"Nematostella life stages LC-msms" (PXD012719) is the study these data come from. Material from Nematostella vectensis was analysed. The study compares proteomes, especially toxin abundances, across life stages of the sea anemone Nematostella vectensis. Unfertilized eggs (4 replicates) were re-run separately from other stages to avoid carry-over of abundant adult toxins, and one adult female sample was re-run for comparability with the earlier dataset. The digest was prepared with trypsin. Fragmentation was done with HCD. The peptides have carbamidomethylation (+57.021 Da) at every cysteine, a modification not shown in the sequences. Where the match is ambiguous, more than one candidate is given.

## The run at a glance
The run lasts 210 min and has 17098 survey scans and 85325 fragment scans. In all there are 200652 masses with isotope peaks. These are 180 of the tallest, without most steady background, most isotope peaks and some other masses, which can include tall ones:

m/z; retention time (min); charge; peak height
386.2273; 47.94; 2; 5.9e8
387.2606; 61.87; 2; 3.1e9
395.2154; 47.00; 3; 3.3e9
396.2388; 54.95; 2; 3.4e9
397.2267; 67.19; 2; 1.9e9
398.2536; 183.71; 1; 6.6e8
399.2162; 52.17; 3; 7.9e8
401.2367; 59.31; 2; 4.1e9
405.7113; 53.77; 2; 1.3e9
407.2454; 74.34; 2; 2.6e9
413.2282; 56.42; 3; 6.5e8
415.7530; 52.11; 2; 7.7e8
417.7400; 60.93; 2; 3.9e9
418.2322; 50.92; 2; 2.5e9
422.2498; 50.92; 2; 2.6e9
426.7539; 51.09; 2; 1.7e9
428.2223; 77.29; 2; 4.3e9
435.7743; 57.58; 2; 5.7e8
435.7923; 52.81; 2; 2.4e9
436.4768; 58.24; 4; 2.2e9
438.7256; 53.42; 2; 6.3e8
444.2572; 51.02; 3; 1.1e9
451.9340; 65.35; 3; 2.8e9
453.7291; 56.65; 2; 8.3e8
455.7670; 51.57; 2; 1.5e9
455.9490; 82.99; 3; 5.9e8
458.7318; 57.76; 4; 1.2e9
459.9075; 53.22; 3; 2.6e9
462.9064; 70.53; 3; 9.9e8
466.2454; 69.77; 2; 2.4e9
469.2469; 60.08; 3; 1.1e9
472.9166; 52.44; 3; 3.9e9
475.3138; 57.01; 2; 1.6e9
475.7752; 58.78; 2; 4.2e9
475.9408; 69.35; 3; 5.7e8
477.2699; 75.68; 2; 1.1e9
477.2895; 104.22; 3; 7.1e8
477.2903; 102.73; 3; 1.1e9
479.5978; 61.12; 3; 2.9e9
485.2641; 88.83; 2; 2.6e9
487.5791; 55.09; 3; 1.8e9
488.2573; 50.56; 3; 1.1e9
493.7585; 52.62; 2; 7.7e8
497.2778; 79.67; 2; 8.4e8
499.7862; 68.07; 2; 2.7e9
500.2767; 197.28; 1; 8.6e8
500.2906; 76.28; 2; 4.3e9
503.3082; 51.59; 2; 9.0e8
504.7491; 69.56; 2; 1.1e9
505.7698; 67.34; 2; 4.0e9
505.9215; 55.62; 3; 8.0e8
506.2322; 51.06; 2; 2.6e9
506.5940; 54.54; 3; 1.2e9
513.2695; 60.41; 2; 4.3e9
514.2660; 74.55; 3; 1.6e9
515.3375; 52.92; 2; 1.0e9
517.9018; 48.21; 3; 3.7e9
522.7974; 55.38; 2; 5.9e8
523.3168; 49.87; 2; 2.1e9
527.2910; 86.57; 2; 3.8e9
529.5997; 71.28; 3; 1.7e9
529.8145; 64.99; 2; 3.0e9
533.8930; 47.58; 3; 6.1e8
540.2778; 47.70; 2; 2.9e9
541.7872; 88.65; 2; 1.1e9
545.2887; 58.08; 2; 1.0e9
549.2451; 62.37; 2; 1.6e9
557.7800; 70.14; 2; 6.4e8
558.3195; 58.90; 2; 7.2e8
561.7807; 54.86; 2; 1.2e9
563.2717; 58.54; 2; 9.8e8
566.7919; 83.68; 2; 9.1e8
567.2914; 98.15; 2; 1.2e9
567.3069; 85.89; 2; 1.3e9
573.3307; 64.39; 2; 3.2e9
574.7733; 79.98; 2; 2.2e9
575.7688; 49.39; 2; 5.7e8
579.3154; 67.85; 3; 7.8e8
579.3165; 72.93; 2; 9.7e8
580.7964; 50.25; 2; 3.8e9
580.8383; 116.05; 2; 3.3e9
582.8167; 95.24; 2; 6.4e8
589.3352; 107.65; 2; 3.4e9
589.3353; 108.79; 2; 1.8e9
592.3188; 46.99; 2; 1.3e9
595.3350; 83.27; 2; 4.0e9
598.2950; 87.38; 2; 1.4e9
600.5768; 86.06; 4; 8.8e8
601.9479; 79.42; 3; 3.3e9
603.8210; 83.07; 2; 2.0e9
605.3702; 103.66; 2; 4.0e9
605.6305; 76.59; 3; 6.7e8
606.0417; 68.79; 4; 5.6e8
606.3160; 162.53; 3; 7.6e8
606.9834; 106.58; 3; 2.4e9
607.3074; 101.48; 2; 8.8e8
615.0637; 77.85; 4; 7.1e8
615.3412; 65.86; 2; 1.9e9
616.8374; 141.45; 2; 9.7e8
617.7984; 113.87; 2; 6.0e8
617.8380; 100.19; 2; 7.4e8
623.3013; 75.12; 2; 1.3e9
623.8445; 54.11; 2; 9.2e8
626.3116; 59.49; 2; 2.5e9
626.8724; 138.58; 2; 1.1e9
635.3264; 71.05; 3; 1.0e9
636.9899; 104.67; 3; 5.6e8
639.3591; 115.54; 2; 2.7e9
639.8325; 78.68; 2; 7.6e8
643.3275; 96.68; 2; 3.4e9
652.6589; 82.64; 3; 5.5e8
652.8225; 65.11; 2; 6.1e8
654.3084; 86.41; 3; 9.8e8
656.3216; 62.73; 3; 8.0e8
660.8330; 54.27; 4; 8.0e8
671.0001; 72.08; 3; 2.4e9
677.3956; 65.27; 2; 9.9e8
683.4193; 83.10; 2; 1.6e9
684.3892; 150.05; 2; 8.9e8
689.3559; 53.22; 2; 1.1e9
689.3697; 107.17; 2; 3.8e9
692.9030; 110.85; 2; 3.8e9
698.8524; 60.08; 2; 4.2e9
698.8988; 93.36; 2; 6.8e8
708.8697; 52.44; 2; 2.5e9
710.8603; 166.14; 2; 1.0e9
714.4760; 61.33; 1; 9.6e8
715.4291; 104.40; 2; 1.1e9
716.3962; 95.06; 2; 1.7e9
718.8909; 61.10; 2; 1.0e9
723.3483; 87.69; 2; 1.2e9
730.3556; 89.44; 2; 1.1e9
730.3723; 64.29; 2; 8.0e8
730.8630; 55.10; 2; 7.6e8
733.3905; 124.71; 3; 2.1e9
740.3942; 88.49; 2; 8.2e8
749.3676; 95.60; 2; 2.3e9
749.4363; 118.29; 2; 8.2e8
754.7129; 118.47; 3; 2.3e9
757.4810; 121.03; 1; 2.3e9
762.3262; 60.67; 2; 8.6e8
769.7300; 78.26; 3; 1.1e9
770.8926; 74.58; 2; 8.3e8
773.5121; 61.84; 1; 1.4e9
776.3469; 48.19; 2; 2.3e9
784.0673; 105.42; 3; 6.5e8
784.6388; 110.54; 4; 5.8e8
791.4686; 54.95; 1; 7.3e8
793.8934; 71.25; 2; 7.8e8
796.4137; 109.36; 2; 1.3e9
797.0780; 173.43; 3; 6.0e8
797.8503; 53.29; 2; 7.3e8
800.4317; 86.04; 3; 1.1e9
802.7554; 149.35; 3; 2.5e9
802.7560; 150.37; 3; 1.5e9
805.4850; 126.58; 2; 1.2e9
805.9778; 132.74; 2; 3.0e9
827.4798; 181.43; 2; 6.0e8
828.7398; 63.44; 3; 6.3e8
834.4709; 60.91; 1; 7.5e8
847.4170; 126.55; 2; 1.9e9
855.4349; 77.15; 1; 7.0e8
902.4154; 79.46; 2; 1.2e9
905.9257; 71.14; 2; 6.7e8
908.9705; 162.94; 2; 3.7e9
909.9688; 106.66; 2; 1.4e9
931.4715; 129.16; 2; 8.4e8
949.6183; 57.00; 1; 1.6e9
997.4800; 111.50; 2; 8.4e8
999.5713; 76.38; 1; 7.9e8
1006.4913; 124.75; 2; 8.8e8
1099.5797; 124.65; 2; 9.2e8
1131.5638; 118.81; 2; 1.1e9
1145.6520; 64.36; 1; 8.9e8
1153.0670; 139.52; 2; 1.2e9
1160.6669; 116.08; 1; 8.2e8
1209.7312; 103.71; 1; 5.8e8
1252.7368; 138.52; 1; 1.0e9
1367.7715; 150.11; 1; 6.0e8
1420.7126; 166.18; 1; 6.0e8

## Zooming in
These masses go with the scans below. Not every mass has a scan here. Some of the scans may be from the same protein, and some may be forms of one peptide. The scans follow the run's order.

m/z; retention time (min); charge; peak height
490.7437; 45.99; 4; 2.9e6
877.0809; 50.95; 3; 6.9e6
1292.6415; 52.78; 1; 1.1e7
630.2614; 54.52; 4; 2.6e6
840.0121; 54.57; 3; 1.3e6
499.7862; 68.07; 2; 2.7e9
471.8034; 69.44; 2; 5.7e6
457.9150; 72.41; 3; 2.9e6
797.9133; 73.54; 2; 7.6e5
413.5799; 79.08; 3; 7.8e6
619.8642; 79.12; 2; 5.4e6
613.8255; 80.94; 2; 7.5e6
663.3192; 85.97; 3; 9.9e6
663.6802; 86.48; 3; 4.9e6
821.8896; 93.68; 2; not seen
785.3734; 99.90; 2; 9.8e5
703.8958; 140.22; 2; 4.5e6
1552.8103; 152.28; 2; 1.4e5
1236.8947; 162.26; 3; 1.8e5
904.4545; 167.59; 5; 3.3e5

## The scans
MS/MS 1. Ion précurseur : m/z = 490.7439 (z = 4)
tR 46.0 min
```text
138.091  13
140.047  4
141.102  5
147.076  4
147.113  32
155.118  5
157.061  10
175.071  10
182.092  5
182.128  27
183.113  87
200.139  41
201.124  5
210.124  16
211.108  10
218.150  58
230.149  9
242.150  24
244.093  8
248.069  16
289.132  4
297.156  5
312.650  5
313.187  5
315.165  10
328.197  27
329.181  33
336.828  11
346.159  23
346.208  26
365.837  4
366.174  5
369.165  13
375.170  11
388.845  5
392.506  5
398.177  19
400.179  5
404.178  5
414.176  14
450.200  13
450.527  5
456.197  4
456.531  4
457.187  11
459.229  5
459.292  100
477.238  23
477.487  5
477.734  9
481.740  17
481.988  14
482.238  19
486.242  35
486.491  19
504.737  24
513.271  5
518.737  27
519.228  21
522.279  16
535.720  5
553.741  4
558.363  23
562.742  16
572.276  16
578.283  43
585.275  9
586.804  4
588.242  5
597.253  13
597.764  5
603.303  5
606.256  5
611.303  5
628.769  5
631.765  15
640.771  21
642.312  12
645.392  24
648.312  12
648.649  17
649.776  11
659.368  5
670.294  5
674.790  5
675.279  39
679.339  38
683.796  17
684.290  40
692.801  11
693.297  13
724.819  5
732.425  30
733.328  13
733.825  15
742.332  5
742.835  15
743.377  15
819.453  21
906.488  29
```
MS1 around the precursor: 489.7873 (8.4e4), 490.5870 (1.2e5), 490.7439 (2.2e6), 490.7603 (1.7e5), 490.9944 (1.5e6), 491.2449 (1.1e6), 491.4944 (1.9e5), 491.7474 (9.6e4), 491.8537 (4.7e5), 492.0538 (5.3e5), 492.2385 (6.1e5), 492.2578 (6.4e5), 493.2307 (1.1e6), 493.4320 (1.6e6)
Suggested sequence: QVSCKGEGAHSSSSVLQAK
ID confidence: high, 99%
From: WD repeat-containing protein 54 beta-propeller domain-containing protein (NEMVEDRAFT_v1g166198, A7S438)
Explained peaks: 147.076 -> internal SS-CO; 147.113 -> y1; 157.061 -> internal SS-H2O; 175.071 -> internal SS; 200.139 -> a2; 201.124 -> y2-NH3; 210.124 -> b2-H2O; 211.108 -> b2-NH3; 218.150 -> y2; 230.149 -> y4^2; 242.150 -> internal LQ; 244.093 -> internal GEG; 248.069 -> internal SC; 289.132 -> internal CK; 297.156 -> b3-H2O; 313.187 -> internal LQA; 315.165 -> b3; 328.197 -> y3-H2O; 329.181 -> y3-NH3; 346.208 -> y3; 457.187 -> b4-H2O; 459.292 -> y4; 486.242 -> parent-H2O^4; 486.491 -> parent-NH3^4; 513.271 -> y10-H2O^2; 518.737 -> b10-H2O^2; 519.228 -> b10-NH3^2; 522.279 -> y10^2; 558.363 -> y5; 562.742 -> b11-NH3^2; 578.283 -> y17^3; 585.275 -> b5-H2O; 606.256 -> b12-NH3^2; 611.303 -> y18^3; 645.392 -> y6; 649.776 -> b13-NH3^2; 679.339 -> y14^2; 692.801 -> b14-H2O^2; 693.297 -> b14-NH3^2; 732.425 -> y7; 742.332 -> b15-H2O^2; 819.453 -> y8; 906.488 -> y9

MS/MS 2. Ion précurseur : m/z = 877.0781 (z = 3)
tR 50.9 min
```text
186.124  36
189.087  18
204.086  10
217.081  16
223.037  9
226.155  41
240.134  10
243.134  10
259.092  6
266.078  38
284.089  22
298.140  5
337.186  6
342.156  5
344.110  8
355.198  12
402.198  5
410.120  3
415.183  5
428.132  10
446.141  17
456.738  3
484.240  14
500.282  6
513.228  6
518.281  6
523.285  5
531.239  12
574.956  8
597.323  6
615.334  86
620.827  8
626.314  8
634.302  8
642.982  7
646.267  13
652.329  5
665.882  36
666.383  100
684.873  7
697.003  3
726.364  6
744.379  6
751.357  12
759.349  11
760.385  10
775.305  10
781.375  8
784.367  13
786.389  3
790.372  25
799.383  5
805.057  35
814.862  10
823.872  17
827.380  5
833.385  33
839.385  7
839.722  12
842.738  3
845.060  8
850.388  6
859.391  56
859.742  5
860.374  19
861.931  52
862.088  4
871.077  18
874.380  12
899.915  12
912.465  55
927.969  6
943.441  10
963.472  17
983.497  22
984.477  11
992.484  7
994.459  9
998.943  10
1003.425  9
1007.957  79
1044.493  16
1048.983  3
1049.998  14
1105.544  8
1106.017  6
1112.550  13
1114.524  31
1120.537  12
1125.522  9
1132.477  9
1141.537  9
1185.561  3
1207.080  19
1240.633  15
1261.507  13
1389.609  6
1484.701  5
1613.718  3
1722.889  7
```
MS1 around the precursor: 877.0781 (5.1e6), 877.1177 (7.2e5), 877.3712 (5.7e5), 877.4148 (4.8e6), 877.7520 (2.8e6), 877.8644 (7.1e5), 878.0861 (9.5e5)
Suggested sequence: no reliable match

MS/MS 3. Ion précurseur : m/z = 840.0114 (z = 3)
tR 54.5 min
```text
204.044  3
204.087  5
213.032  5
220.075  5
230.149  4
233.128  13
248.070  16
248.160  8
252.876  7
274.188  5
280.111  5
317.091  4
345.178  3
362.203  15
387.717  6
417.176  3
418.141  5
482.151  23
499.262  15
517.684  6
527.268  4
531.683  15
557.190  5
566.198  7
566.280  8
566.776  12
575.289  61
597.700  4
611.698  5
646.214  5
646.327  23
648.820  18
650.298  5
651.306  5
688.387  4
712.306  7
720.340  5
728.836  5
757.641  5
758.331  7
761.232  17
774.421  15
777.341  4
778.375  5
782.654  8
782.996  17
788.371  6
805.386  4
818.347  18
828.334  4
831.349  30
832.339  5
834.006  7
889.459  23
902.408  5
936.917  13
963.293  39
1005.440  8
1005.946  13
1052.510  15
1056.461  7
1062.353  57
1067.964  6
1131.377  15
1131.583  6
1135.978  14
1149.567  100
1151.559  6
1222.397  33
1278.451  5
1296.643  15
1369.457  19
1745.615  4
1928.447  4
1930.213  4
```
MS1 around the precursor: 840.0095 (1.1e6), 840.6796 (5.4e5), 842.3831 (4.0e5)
Suggested sequence: SCCTHDSDVCFPYDKFHNTK
ID confidence: high, 99%
From: Tetraspanin (NEMVEDRAFT_v1g237418, A7SPQ7)
Explained peaks: 220.075 -> a2; 230.149 -> y2-H2O; 248.070 -> b2; 248.160 -> y2; 345.178 -> y3-NH3; 362.203 -> y3; 387.717 -> y6^2; 482.151 -> b8^2; 499.262 -> y4; 531.683 -> b9^2; 566.280 -> y9-H2O^2; 566.776 -> y9-NH3^2; 575.289 -> y9^2; 611.698 -> b10^2; 646.214 -> b5; 646.327 -> y5; 648.820 -> y10^2; 728.836 -> y11^2; 761.232 -> b6; 774.421 -> y6; 778.375 -> y12^2; 788.371 -> internal PYDKFH; 834.006 -> parent-H2O^3; 889.459 -> y7; 936.917 -> y15^2; 963.293 -> b8; 1005.440 -> y16^2; 1005.946 -> y16^2+i; 1052.510 -> y8; 1062.353 -> b9; 1135.978 -> y18^2; 1149.567 -> y9; 1222.397 -> b10; 1296.643 -> y10; 1369.457 -> b11

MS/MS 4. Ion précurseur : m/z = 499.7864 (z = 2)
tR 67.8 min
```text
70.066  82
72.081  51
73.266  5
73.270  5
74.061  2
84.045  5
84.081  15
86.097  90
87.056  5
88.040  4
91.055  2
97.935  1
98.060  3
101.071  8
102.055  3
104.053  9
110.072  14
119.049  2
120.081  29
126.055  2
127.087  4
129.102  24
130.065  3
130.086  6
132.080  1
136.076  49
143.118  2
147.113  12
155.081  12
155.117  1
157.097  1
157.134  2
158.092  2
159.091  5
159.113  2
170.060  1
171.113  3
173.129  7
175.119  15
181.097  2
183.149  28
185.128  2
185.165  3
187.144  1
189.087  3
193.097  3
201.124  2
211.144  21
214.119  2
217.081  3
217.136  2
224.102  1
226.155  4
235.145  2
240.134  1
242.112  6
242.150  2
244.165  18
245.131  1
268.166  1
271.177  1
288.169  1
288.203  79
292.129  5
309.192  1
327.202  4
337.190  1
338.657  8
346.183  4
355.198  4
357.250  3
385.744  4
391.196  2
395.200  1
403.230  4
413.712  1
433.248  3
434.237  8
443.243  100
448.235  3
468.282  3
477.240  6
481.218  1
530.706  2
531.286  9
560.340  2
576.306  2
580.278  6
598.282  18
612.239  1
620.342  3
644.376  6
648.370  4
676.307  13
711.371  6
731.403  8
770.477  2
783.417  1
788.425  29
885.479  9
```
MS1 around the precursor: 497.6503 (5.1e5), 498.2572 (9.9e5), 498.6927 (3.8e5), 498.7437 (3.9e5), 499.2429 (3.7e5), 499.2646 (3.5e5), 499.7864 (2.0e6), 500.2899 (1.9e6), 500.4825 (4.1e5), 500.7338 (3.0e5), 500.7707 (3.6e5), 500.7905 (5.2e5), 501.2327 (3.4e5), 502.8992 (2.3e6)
Suggested sequence: LPGSLQDIR
ID confidence: medium, 75%
Could also be: something unlisted (very low, 25%)
Explained peaks: 70.066 -> P immonium; 84.045 -> Q-NH3 immonium; 86.097 -> L/I immonium; 88.040 -> D immonium; 101.071 -> Q immonium; 127.087 -> internal PG-CO; 155.081 -> internal PG; 158.092 -> y1-NH3; 173.129 -> internal SL-CO; 175.119 -> y1; 183.149 -> a2; 201.124 -> internal SL; 211.144 -> b2; 224.102 -> internal PGS-H2O; 242.112 -> internal PGS; 242.150 -> internal LQ; 268.166 -> b3; 271.177 -> y2-NH3; 288.203 -> y2; 327.202 -> a4; 337.190 -> b4-H2O; 355.198 -> b4; 403.230 -> y3; 434.237 -> y8-H2O^2; 443.243 -> y8^2; 468.282 -> b5; 531.286 -> y4; 598.282 -> internal PGSLQD; 644.376 -> y5; 711.371 -> b7; 731.403 -> y6; 788.425 -> y7; 885.479 -> y8

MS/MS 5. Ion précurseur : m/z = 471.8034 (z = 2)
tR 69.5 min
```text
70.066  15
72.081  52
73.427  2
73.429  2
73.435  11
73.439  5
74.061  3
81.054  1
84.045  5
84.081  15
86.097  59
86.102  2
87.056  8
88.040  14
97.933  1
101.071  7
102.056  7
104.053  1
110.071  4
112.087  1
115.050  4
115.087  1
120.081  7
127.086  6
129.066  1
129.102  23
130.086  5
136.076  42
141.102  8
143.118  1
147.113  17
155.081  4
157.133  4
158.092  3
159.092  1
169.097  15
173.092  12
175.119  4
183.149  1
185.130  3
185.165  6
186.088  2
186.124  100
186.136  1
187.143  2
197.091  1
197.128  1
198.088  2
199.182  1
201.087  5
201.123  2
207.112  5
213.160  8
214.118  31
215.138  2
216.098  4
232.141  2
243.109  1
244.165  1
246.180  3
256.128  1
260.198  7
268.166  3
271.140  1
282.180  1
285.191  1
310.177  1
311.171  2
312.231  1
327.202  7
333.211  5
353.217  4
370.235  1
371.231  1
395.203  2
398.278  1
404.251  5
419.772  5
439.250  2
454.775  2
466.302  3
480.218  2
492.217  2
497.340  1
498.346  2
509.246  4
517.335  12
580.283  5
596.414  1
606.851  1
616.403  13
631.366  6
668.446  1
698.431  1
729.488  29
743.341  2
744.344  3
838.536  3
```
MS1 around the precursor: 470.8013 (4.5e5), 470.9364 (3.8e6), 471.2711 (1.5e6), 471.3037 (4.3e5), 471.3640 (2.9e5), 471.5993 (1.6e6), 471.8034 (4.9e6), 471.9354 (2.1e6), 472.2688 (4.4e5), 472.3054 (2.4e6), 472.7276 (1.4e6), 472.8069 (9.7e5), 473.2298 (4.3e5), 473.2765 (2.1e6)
Suggested sequence: NVLVIASVK
ID confidence: high, 99%
From: WD repeat-containing protein 54 beta-propeller domain-containing protein (NEMVEDRAFT_v1g166198, A7S438)
Explained peaks: 72.081 -> V immonium; 84.081 -> K-NH3 immonium; 86.097 -> L/I immonium; 87.056 -> a1; 129.102 -> y1-H2O; 130.086 -> y1-NH3; 147.113 -> y1; 157.133 -> internal IA-CO; 185.130 -> internal IA; 185.165 -> internal VL-CO; 186.124 -> a2; 197.091 -> b2-NH3; 213.160 -> internal VL; 214.118 -> b2; 246.180 -> y2; 310.177 -> b3-NH3; 312.231 -> internal VLV; 327.202 -> b3; 333.211 -> y3; 371.231 -> internal VIAS; 404.251 -> y4; 517.335 -> y5; 616.403 -> y6; 729.488 -> y7

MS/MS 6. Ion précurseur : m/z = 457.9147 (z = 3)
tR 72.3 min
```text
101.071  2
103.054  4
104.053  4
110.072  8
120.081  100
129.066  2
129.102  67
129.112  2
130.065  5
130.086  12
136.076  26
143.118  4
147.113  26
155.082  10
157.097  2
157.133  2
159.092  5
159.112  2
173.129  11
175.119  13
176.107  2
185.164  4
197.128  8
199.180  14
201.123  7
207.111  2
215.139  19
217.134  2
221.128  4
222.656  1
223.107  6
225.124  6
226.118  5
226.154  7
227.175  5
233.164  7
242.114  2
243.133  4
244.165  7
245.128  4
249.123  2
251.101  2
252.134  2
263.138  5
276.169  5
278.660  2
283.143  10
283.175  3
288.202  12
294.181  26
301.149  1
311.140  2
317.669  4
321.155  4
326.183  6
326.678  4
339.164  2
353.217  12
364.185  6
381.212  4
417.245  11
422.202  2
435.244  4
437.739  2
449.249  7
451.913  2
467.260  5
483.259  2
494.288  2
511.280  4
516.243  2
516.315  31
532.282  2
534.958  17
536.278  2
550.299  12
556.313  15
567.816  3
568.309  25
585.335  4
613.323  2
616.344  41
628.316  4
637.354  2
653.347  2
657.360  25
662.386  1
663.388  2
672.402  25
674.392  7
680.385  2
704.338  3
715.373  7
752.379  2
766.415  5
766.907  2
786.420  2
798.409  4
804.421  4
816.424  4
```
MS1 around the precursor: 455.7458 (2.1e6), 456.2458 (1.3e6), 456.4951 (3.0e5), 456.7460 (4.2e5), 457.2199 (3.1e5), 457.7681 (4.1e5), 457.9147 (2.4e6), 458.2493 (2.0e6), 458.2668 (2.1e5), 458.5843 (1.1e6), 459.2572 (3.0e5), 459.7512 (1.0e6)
Suggested sequence: KPGPSTFTVYFK
ID confidence: high, 99%
From: Ig-like domain-containing protein (NEMVEDRAFT_v1g241044, A7RVU3)
Explained peaks: 120.081 -> F immonium; 129.102 -> y1-H2O; 130.086 -> y1-NH3; 136.076 -> Y immonium; 147.113 -> y1; 226.154 -> b2; 242.114 -> internal GPS; 252.134 -> internal PGP; 276.169 -> y2-H2O; 278.660 -> y4^2; 283.175 -> b3; 294.181 -> y2; 339.164 -> internal PGPS; 364.185 -> internal TVY; 449.249 -> b5-H2O; 451.913 -> parent-H2O^3; 467.260 -> b5; 536.278 -> y9-H2O^2; 550.299 -> b6-H2O; 556.313 -> y4; 568.309 -> b6; 613.323 -> b11^2; 657.360 -> y5; 715.373 -> b7; 786.420 -> y6-H2O; 798.409 -> b8-H2O; 804.421 -> y6; 816.424 -> b8

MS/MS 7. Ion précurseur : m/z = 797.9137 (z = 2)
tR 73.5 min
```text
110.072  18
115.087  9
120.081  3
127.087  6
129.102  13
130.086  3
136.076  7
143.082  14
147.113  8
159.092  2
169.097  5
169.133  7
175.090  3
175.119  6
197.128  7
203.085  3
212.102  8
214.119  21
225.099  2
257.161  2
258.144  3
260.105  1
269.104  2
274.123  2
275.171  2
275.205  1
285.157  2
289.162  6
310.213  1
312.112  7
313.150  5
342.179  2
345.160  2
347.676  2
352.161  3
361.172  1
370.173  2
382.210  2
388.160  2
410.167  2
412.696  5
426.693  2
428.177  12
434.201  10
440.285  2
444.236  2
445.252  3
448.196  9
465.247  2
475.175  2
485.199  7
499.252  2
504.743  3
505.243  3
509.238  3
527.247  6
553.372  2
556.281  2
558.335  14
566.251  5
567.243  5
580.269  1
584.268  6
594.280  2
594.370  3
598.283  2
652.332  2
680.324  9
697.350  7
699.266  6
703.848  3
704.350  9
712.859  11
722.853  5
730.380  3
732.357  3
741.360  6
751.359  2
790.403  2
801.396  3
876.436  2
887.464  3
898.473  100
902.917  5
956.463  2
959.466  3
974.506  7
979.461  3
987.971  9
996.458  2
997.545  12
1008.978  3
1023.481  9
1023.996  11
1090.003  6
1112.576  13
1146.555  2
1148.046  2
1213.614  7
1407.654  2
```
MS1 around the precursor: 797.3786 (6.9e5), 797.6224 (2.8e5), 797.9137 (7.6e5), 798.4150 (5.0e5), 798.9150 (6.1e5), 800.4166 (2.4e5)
Suggested sequence: IGPNTDVPAGDIGVGGR
ID confidence: high, 99%
From: Glutamate dehydrogenase (NEMVEDRAFT_v1g227888, A7RFX2)
Explained peaks: 175.119 -> y1; 214.119 -> internal GVG; 289.162 -> y3; 313.150 -> internal PNT; 370.173 -> internal GPNT; 382.210 -> b4; 428.177 -> internal PNTD; 445.252 -> y5; 465.247 -> b5-H2O; 527.247 -> internal PNTDV; 558.335 -> y6; 580.269 -> b6-H2O; 598.283 -> b6; 680.324 -> b7-NH3; 697.350 -> b7; 703.848 -> y15-H2O^2; 704.350 -> y15-NH3^2; 712.859 -> y15^2; 730.380 -> y8; 732.357 -> y16-H2O^2; 898.473 -> y10; 997.545 -> y11; 1112.576 -> y12; 1213.614 -> y13

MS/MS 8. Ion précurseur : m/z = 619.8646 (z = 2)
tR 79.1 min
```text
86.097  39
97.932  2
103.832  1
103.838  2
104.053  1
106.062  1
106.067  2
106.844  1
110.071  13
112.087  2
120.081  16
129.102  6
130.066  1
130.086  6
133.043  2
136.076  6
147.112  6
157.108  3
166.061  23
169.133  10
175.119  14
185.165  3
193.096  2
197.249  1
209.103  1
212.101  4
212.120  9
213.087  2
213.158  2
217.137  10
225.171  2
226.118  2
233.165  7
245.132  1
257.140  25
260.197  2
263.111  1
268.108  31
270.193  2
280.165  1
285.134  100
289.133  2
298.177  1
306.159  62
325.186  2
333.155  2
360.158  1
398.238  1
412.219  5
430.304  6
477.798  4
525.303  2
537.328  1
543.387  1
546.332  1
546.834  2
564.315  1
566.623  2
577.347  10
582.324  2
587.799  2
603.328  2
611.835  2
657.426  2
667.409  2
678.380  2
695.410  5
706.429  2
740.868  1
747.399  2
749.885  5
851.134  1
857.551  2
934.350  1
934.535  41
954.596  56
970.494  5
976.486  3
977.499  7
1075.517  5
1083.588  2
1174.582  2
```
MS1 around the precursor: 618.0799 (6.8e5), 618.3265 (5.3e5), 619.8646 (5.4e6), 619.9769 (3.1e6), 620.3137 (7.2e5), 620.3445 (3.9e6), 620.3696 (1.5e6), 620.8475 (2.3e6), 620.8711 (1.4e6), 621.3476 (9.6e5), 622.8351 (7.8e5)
Suggested sequence: FHPTVNLGILK
ID confidence: high, 99%
From: Glutamate dehydrogenase (NEMVEDRAFT_v1g227888, A7RFX2)
Explained peaks: 86.097 -> L/I immonium; 110.071 -> H immonium; 120.081 -> F immonium; 129.102 -> y1-H2O; 130.086 -> y1-NH3; 147.112 -> y1; 257.140 -> a2; 260.197 -> y2; 280.165 -> internal PTV-H2O; 285.134 -> b2; 298.177 -> internal PTV; 398.238 -> internal NLGI; 412.219 -> internal PTVN; 430.304 -> y4; 477.798 -> y9^2; 525.303 -> internal PTVNL; 537.328 -> y10-H2O^2; 543.387 -> y5; 546.332 -> y10^2; 582.324 -> internal PTVNLG; 657.426 -> y6; 857.551 -> y8; 954.596 -> y9

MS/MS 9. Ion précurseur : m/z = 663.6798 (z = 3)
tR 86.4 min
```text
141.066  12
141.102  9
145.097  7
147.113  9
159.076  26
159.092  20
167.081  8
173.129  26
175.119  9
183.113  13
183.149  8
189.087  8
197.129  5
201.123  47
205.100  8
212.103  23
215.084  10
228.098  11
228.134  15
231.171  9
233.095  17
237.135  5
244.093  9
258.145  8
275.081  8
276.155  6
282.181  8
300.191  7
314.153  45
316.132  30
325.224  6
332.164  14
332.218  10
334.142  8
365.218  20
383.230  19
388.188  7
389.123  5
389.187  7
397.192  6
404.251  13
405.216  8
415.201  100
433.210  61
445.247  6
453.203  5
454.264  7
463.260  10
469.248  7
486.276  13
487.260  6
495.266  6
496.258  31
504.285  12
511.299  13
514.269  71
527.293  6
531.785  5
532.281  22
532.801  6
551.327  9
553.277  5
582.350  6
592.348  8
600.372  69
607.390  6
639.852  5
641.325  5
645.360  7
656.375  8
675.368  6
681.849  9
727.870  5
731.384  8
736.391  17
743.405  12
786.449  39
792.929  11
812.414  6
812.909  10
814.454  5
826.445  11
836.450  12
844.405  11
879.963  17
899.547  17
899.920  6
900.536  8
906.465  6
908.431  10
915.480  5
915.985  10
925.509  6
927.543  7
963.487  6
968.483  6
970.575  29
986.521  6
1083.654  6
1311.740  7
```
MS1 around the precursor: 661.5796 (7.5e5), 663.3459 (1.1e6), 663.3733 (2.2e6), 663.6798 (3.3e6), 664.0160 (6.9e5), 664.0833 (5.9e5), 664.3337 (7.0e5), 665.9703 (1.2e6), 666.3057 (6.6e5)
Suggested sequence: ASASSLCNNLAIWPVKEK isolated at M+1
ID confidence: high, 99%
From: WD repeat-containing protein 54 beta-propeller domain-containing protein (NEMVEDRAFT_v1g166198, A7S438)
Explained peaks: 141.066 -> b2-H2O; 147.113 -> y1; 159.076 -> b2; 159.092 -> W immonium; 212.103 -> b3-H2O; 258.145 -> y2-H2O; 276.155 -> y2; 325.224 -> internal PVK; 389.123 -> internal CNN; 404.251 -> y3; 454.264 -> internal PVKE; 511.299 -> internal WPVK; 600.372 -> y5; 656.375 -> y11^2; 727.870 -> y12-NH3^2; 736.391 -> y12^2; 786.449 -> y6; 792.929 -> y13^2; 836.450 -> y14^2; 879.963 -> y15^2; 915.480 -> y16^2; 915.985 -> y16^2+i; 970.575 -> y8; 1083.654 -> y9; 1311.740 -> y11

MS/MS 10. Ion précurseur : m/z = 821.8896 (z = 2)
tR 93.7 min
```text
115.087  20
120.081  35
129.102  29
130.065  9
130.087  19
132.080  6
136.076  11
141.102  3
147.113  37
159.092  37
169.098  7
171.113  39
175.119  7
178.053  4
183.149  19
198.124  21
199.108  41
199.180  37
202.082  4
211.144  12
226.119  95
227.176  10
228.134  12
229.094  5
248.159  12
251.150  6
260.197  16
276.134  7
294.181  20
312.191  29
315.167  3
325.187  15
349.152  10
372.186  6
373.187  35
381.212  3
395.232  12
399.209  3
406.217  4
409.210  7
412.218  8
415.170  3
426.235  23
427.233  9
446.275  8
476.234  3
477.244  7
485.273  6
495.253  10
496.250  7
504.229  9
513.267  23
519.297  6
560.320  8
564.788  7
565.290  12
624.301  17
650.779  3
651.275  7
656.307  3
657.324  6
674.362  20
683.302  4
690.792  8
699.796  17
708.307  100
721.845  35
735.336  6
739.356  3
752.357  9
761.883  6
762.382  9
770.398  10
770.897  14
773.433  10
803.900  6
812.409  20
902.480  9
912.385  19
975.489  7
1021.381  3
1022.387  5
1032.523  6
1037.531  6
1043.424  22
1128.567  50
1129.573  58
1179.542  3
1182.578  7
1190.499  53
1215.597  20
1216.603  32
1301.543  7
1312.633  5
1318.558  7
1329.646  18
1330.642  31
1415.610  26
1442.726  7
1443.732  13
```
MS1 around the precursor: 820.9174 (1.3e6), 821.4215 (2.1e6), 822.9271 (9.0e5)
Suggested sequence: IIPQFMCQGGDFTK isolated at M+1
ID confidence: high, 99%
From: Peptidyl-prolyl cis-trans isomerase E (NEMVEDRAFT_v1g168774, A7SBW4)
Explained peaks: 120.081 -> F immonium; 129.102 -> y1-H2O; 130.087 -> y1-NH3; 147.113 -> y1; 199.180 -> a2; 227.176 -> b2; 248.159 -> y2; 373.187 -> internal PQF; 395.232 -> y3; 504.229 -> internal PQFM; 624.301 -> y6; 650.779 -> y11-H2O^2; 651.275 -> y11-NH3^2; 699.796 -> y12-NH3^2; 708.307 -> y12^2; 735.336 -> y7-NH3; 752.357 -> y7; 912.385 -> y8; 1043.424 -> y9; 1190.499 -> y10; 1318.558 -> y11; 1415.610 -> y12

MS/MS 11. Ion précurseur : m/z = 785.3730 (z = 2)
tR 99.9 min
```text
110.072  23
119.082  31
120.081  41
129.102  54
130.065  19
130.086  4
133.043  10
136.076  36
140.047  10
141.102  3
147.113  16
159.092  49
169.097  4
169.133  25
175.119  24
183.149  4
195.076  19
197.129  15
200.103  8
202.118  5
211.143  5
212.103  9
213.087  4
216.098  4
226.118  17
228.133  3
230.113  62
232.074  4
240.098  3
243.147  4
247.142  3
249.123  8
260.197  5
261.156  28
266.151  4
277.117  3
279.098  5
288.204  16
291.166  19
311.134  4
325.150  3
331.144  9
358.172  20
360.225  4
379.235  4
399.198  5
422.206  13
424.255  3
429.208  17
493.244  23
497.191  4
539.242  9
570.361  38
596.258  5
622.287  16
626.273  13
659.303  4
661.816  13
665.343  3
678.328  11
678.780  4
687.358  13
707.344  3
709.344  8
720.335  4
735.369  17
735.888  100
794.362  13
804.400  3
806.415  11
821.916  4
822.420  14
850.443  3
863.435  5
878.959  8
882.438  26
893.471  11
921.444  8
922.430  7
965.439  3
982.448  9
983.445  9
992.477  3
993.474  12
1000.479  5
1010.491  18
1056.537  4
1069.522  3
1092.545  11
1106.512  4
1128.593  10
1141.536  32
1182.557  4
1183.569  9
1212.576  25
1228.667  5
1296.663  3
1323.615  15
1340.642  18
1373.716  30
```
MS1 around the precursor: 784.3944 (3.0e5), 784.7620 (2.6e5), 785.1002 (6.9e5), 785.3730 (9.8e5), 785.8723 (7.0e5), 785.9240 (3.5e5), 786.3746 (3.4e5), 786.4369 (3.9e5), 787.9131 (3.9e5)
Suggested sequence: TQQAMQFLEAMGSK
ID confidence: high, 99%
From: Ig-like domain-containing protein (NEMVEDRAFT_v1g241044, A7RVU3)
Explained peaks: 120.081 -> F immonium; 129.102 -> y1-H2O; 130.086 -> y1-NH3; 147.113 -> y1; 202.118 -> a2; 212.103 -> b2-H2O; 213.087 -> b2-NH3; 230.113 -> b2; 291.166 -> y3; 331.144 -> internal QAM; 358.172 -> b3; 422.206 -> y4; 429.208 -> b4; 493.244 -> y5; 622.287 -> y6; 661.816 -> y12-H2O^2; 735.369 -> y7; 882.438 -> y8; 992.477 -> y9-H2O; 993.474 -> y9-NH3; 1010.491 -> y9; 1141.536 -> y10; 1212.576 -> y11; 1323.615 -> y12-NH3; 1340.642 -> y12

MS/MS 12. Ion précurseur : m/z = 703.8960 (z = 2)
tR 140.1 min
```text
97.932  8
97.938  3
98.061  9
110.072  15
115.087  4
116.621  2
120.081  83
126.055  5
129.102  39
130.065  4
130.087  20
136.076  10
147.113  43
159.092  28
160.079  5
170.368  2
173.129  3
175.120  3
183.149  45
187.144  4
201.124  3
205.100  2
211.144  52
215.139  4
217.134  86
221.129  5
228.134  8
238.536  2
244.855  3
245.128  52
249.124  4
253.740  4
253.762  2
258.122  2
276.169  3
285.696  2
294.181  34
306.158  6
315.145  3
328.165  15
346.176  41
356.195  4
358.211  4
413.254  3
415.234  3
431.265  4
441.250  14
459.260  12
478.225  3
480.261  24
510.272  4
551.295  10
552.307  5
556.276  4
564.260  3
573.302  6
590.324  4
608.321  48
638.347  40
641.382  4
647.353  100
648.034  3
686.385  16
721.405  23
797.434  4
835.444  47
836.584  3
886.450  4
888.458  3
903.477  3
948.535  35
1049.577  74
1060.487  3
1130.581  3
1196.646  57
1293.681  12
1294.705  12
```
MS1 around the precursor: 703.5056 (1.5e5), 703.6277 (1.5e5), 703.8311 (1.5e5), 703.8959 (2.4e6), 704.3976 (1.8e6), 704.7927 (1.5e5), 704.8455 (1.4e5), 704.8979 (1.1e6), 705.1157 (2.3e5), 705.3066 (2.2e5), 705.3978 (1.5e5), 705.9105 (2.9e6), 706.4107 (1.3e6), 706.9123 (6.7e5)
Suggested sequence: IPFTLNIGAWFK
ID confidence: high, 99%
From: Ig-like domain-containing protein (NEMVEDRAFT_v1g241044, A7RVU3)
Explained peaks: 120.081 -> F immonium; 129.102 -> y1-H2O; 130.087 -> y1-NH3; 147.113 -> y1; 159.092 -> W immonium; 183.149 -> a2; 187.144 -> internal TL-CO; 211.144 -> b2; 215.139 -> internal TL; 217.134 -> internal PF-CO; 221.129 -> internal FT-CO; 228.134 -> internal LN; 245.128 -> internal PF; 249.124 -> internal FT; 258.122 -> internal AW; 276.169 -> y2-H2O; 294.181 -> y2; 315.145 -> internal GAW; 328.165 -> internal PFT-H2O; 346.176 -> internal PFT; 356.195 -> internal NIGA; 358.211 -> b3; 431.265 -> a4; 441.250 -> b4-H2O; 459.260 -> b4; 480.261 -> y3; 551.295 -> y4; 573.302 -> internal PFTLN; 608.321 -> y5; 638.347 -> y11-H2O^2; 647.353 -> y11^2; 686.385 -> b6; 721.405 -> y6; 835.444 -> y7; 948.535 -> y8; 1049.577 -> y9; 1196.646 -> y10

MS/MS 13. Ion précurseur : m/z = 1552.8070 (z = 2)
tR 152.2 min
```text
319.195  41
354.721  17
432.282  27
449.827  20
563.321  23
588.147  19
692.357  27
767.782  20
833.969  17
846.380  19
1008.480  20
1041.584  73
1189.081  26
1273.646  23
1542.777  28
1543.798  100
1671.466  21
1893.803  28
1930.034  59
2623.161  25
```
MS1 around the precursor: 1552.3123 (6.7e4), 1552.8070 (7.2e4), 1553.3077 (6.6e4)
Suggested sequence: SALWGGSLLRPEATGYGLVYFTAEMLATK isolated at M+2
ID confidence: low, 60%
Could also be: something unlisted (low, 40%)
From: Glutamate dehydrogenase (NEMVEDRAFT_v1g227888, A7RFX2), if the peptide is right
Explained peaks: 319.195 -> y3; 432.282 -> y4; 563.321 -> y5; 692.357 -> y6; 1041.584 -> b10; 1273.646 -> y11; 1542.777 -> parent-H2O^2

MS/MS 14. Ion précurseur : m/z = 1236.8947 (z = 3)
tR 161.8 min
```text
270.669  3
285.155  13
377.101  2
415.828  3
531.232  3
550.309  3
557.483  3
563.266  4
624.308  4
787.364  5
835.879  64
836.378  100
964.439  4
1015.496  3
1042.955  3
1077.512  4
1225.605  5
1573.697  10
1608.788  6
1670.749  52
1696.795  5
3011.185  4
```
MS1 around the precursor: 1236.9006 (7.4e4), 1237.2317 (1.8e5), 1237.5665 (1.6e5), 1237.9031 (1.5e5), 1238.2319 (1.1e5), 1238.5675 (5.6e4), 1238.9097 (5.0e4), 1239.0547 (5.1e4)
Suggested sequence: GVQMFDPDGSIMVFWQSLPPCEATEVYSQFSR
ID confidence: low, 60%
Could also be: something unlisted (low, 40%)
From: WD repeat-containing protein 54 beta-propeller domain-containing protein (NEMVEDRAFT_v1g166198, A7S438), if the peptide is right
Explained peaks: 285.155 -> b3; 563.266 -> b5; 624.308 -> y5; 787.364 -> y6; 835.879 -> y14^2; 836.378 -> y14^2+i; 1015.496 -> y8; 1573.697 -> y13; 1670.749 -> y14

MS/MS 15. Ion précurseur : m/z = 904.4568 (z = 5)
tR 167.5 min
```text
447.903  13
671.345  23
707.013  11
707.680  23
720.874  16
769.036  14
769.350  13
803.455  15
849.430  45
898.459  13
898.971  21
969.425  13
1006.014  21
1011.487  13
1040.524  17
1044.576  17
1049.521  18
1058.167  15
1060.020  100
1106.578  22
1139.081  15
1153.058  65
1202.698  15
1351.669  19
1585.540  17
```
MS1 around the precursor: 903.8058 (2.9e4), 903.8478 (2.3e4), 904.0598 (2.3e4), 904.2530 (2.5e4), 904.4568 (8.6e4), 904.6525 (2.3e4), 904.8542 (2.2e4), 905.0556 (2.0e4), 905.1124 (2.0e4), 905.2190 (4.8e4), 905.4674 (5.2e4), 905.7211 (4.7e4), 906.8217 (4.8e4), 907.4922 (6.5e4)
Suggested sequence: RKNPGEAEFLQAVQEVVDSIWPYLQEHPEYFNANILDR isolated at M+3
ID confidence: fairly high, 90%
From: Glutamate dehydrogenase (NEMVEDRAFT_v1g227888, A7RFX2)
Explained peaks: 447.903 -> b12^3; 671.345 -> b12^2; 707.013 -> y17^3; 720.874 -> b13^2; 769.036 -> y18^3; 849.430 -> b15^2; 898.971 -> b16^2; 1006.014 -> b18^2; 1011.487 -> y16^2; 1040.524 -> b19-H2O^2; 1049.521 -> b19^2; 1060.020 -> y17^2; 1153.058 -> y18^2; 1351.669 -> y11

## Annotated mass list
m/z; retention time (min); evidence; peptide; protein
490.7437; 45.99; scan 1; QVSCKGEGAHSSSSVLQAK; WD repeat-containing protein 54 beta-propeller domain-containing protein (A7S438)
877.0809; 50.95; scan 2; unlabelled; -
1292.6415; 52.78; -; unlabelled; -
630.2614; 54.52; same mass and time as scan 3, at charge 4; SCCTHDSDVCFPYDKFHNTK; Tetraspanin (A7SPQ7)
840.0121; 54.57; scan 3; SCCTHDSDVCFPYDKFHNTK; Tetraspanin (A7SPQ7)
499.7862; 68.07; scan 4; LPGSLQDIR (uncertain); -
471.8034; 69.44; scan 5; NVLVIASVK; WD repeat-containing protein 54 beta-propeller domain-containing protein (A7S438)
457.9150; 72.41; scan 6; KPGPSTFTVYFK; Ig-like domain-containing protein (A7RVU3)
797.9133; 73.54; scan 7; IGPNTDVPAGDIGVGGR; Glutamate dehydrogenase (A7RFX2)
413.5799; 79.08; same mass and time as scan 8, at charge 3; FHPTVNLGILK; Glutamate dehydrogenase (A7RFX2)
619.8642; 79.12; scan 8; FHPTVNLGILK; Glutamate dehydrogenase (A7RFX2)
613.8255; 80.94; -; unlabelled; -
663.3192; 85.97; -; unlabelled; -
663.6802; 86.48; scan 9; ASASSLCNNLAIWPVKEK isolated at M+1; WD repeat-containing protein 54 beta-propeller domain-containing protein (A7S438)
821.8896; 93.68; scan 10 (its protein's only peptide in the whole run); IIPQFMCQGGDFTK isolated at M+1; Peptidyl-prolyl cis-trans isomerase E (A7SBW4) (rests on one peptide)
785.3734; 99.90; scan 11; TQQAMQFLEAMGSK; Ig-like domain-containing protein (A7RVU3)
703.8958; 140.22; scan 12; IPFTLNIGAWFK; Ig-like domain-containing protein (A7RVU3)
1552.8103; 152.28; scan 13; SALWGGSLLRPEATGYGLVYFTAEMLATK isolated at M+2 (uncertain); Glutamate dehydrogenase (A7RFX2), if the peptide is right
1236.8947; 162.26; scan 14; GVQMFDPDGSIMVFWQSLPPCEATEVYSQFSR (uncertain); WD repeat-containing protein 54 beta-propeller domain-containing protein (A7S438), if the peptide is right
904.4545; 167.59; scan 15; RKNPGEAEFLQAVQEVVDSIWPYLQEHPEYFNANILDR isolated at M+3; Glutamate dehydrogenase (A7RFX2)

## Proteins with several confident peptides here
- Scans 1, 5 and 9: 3 peptides of WD repeat-containing protein 54 beta-propeller domain-containing protein (NEMVEDRAFT_v1g166198, A7S438). These scans cover residues 12-29, 57-75 and 83-91 of its 324 residues. Scan 14 may belong here too.
- Scans 6, 11 and 12: 3 peptides of Ig-like domain-containing protein (NEMVEDRAFT_v1g241044, A7RVU3). These scans cover residues 23-36, 366-377 and 434-445 of its 464 residues.
- Scans 7, 8 and 15: 3 peptides of Glutamate dehydrogenase (NEMVEDRAFT_v1g227888, A7RFX2). These scans cover residues 22-59, 103-113 and 164-180 of its 455 residues. Scan 13 may belong here too.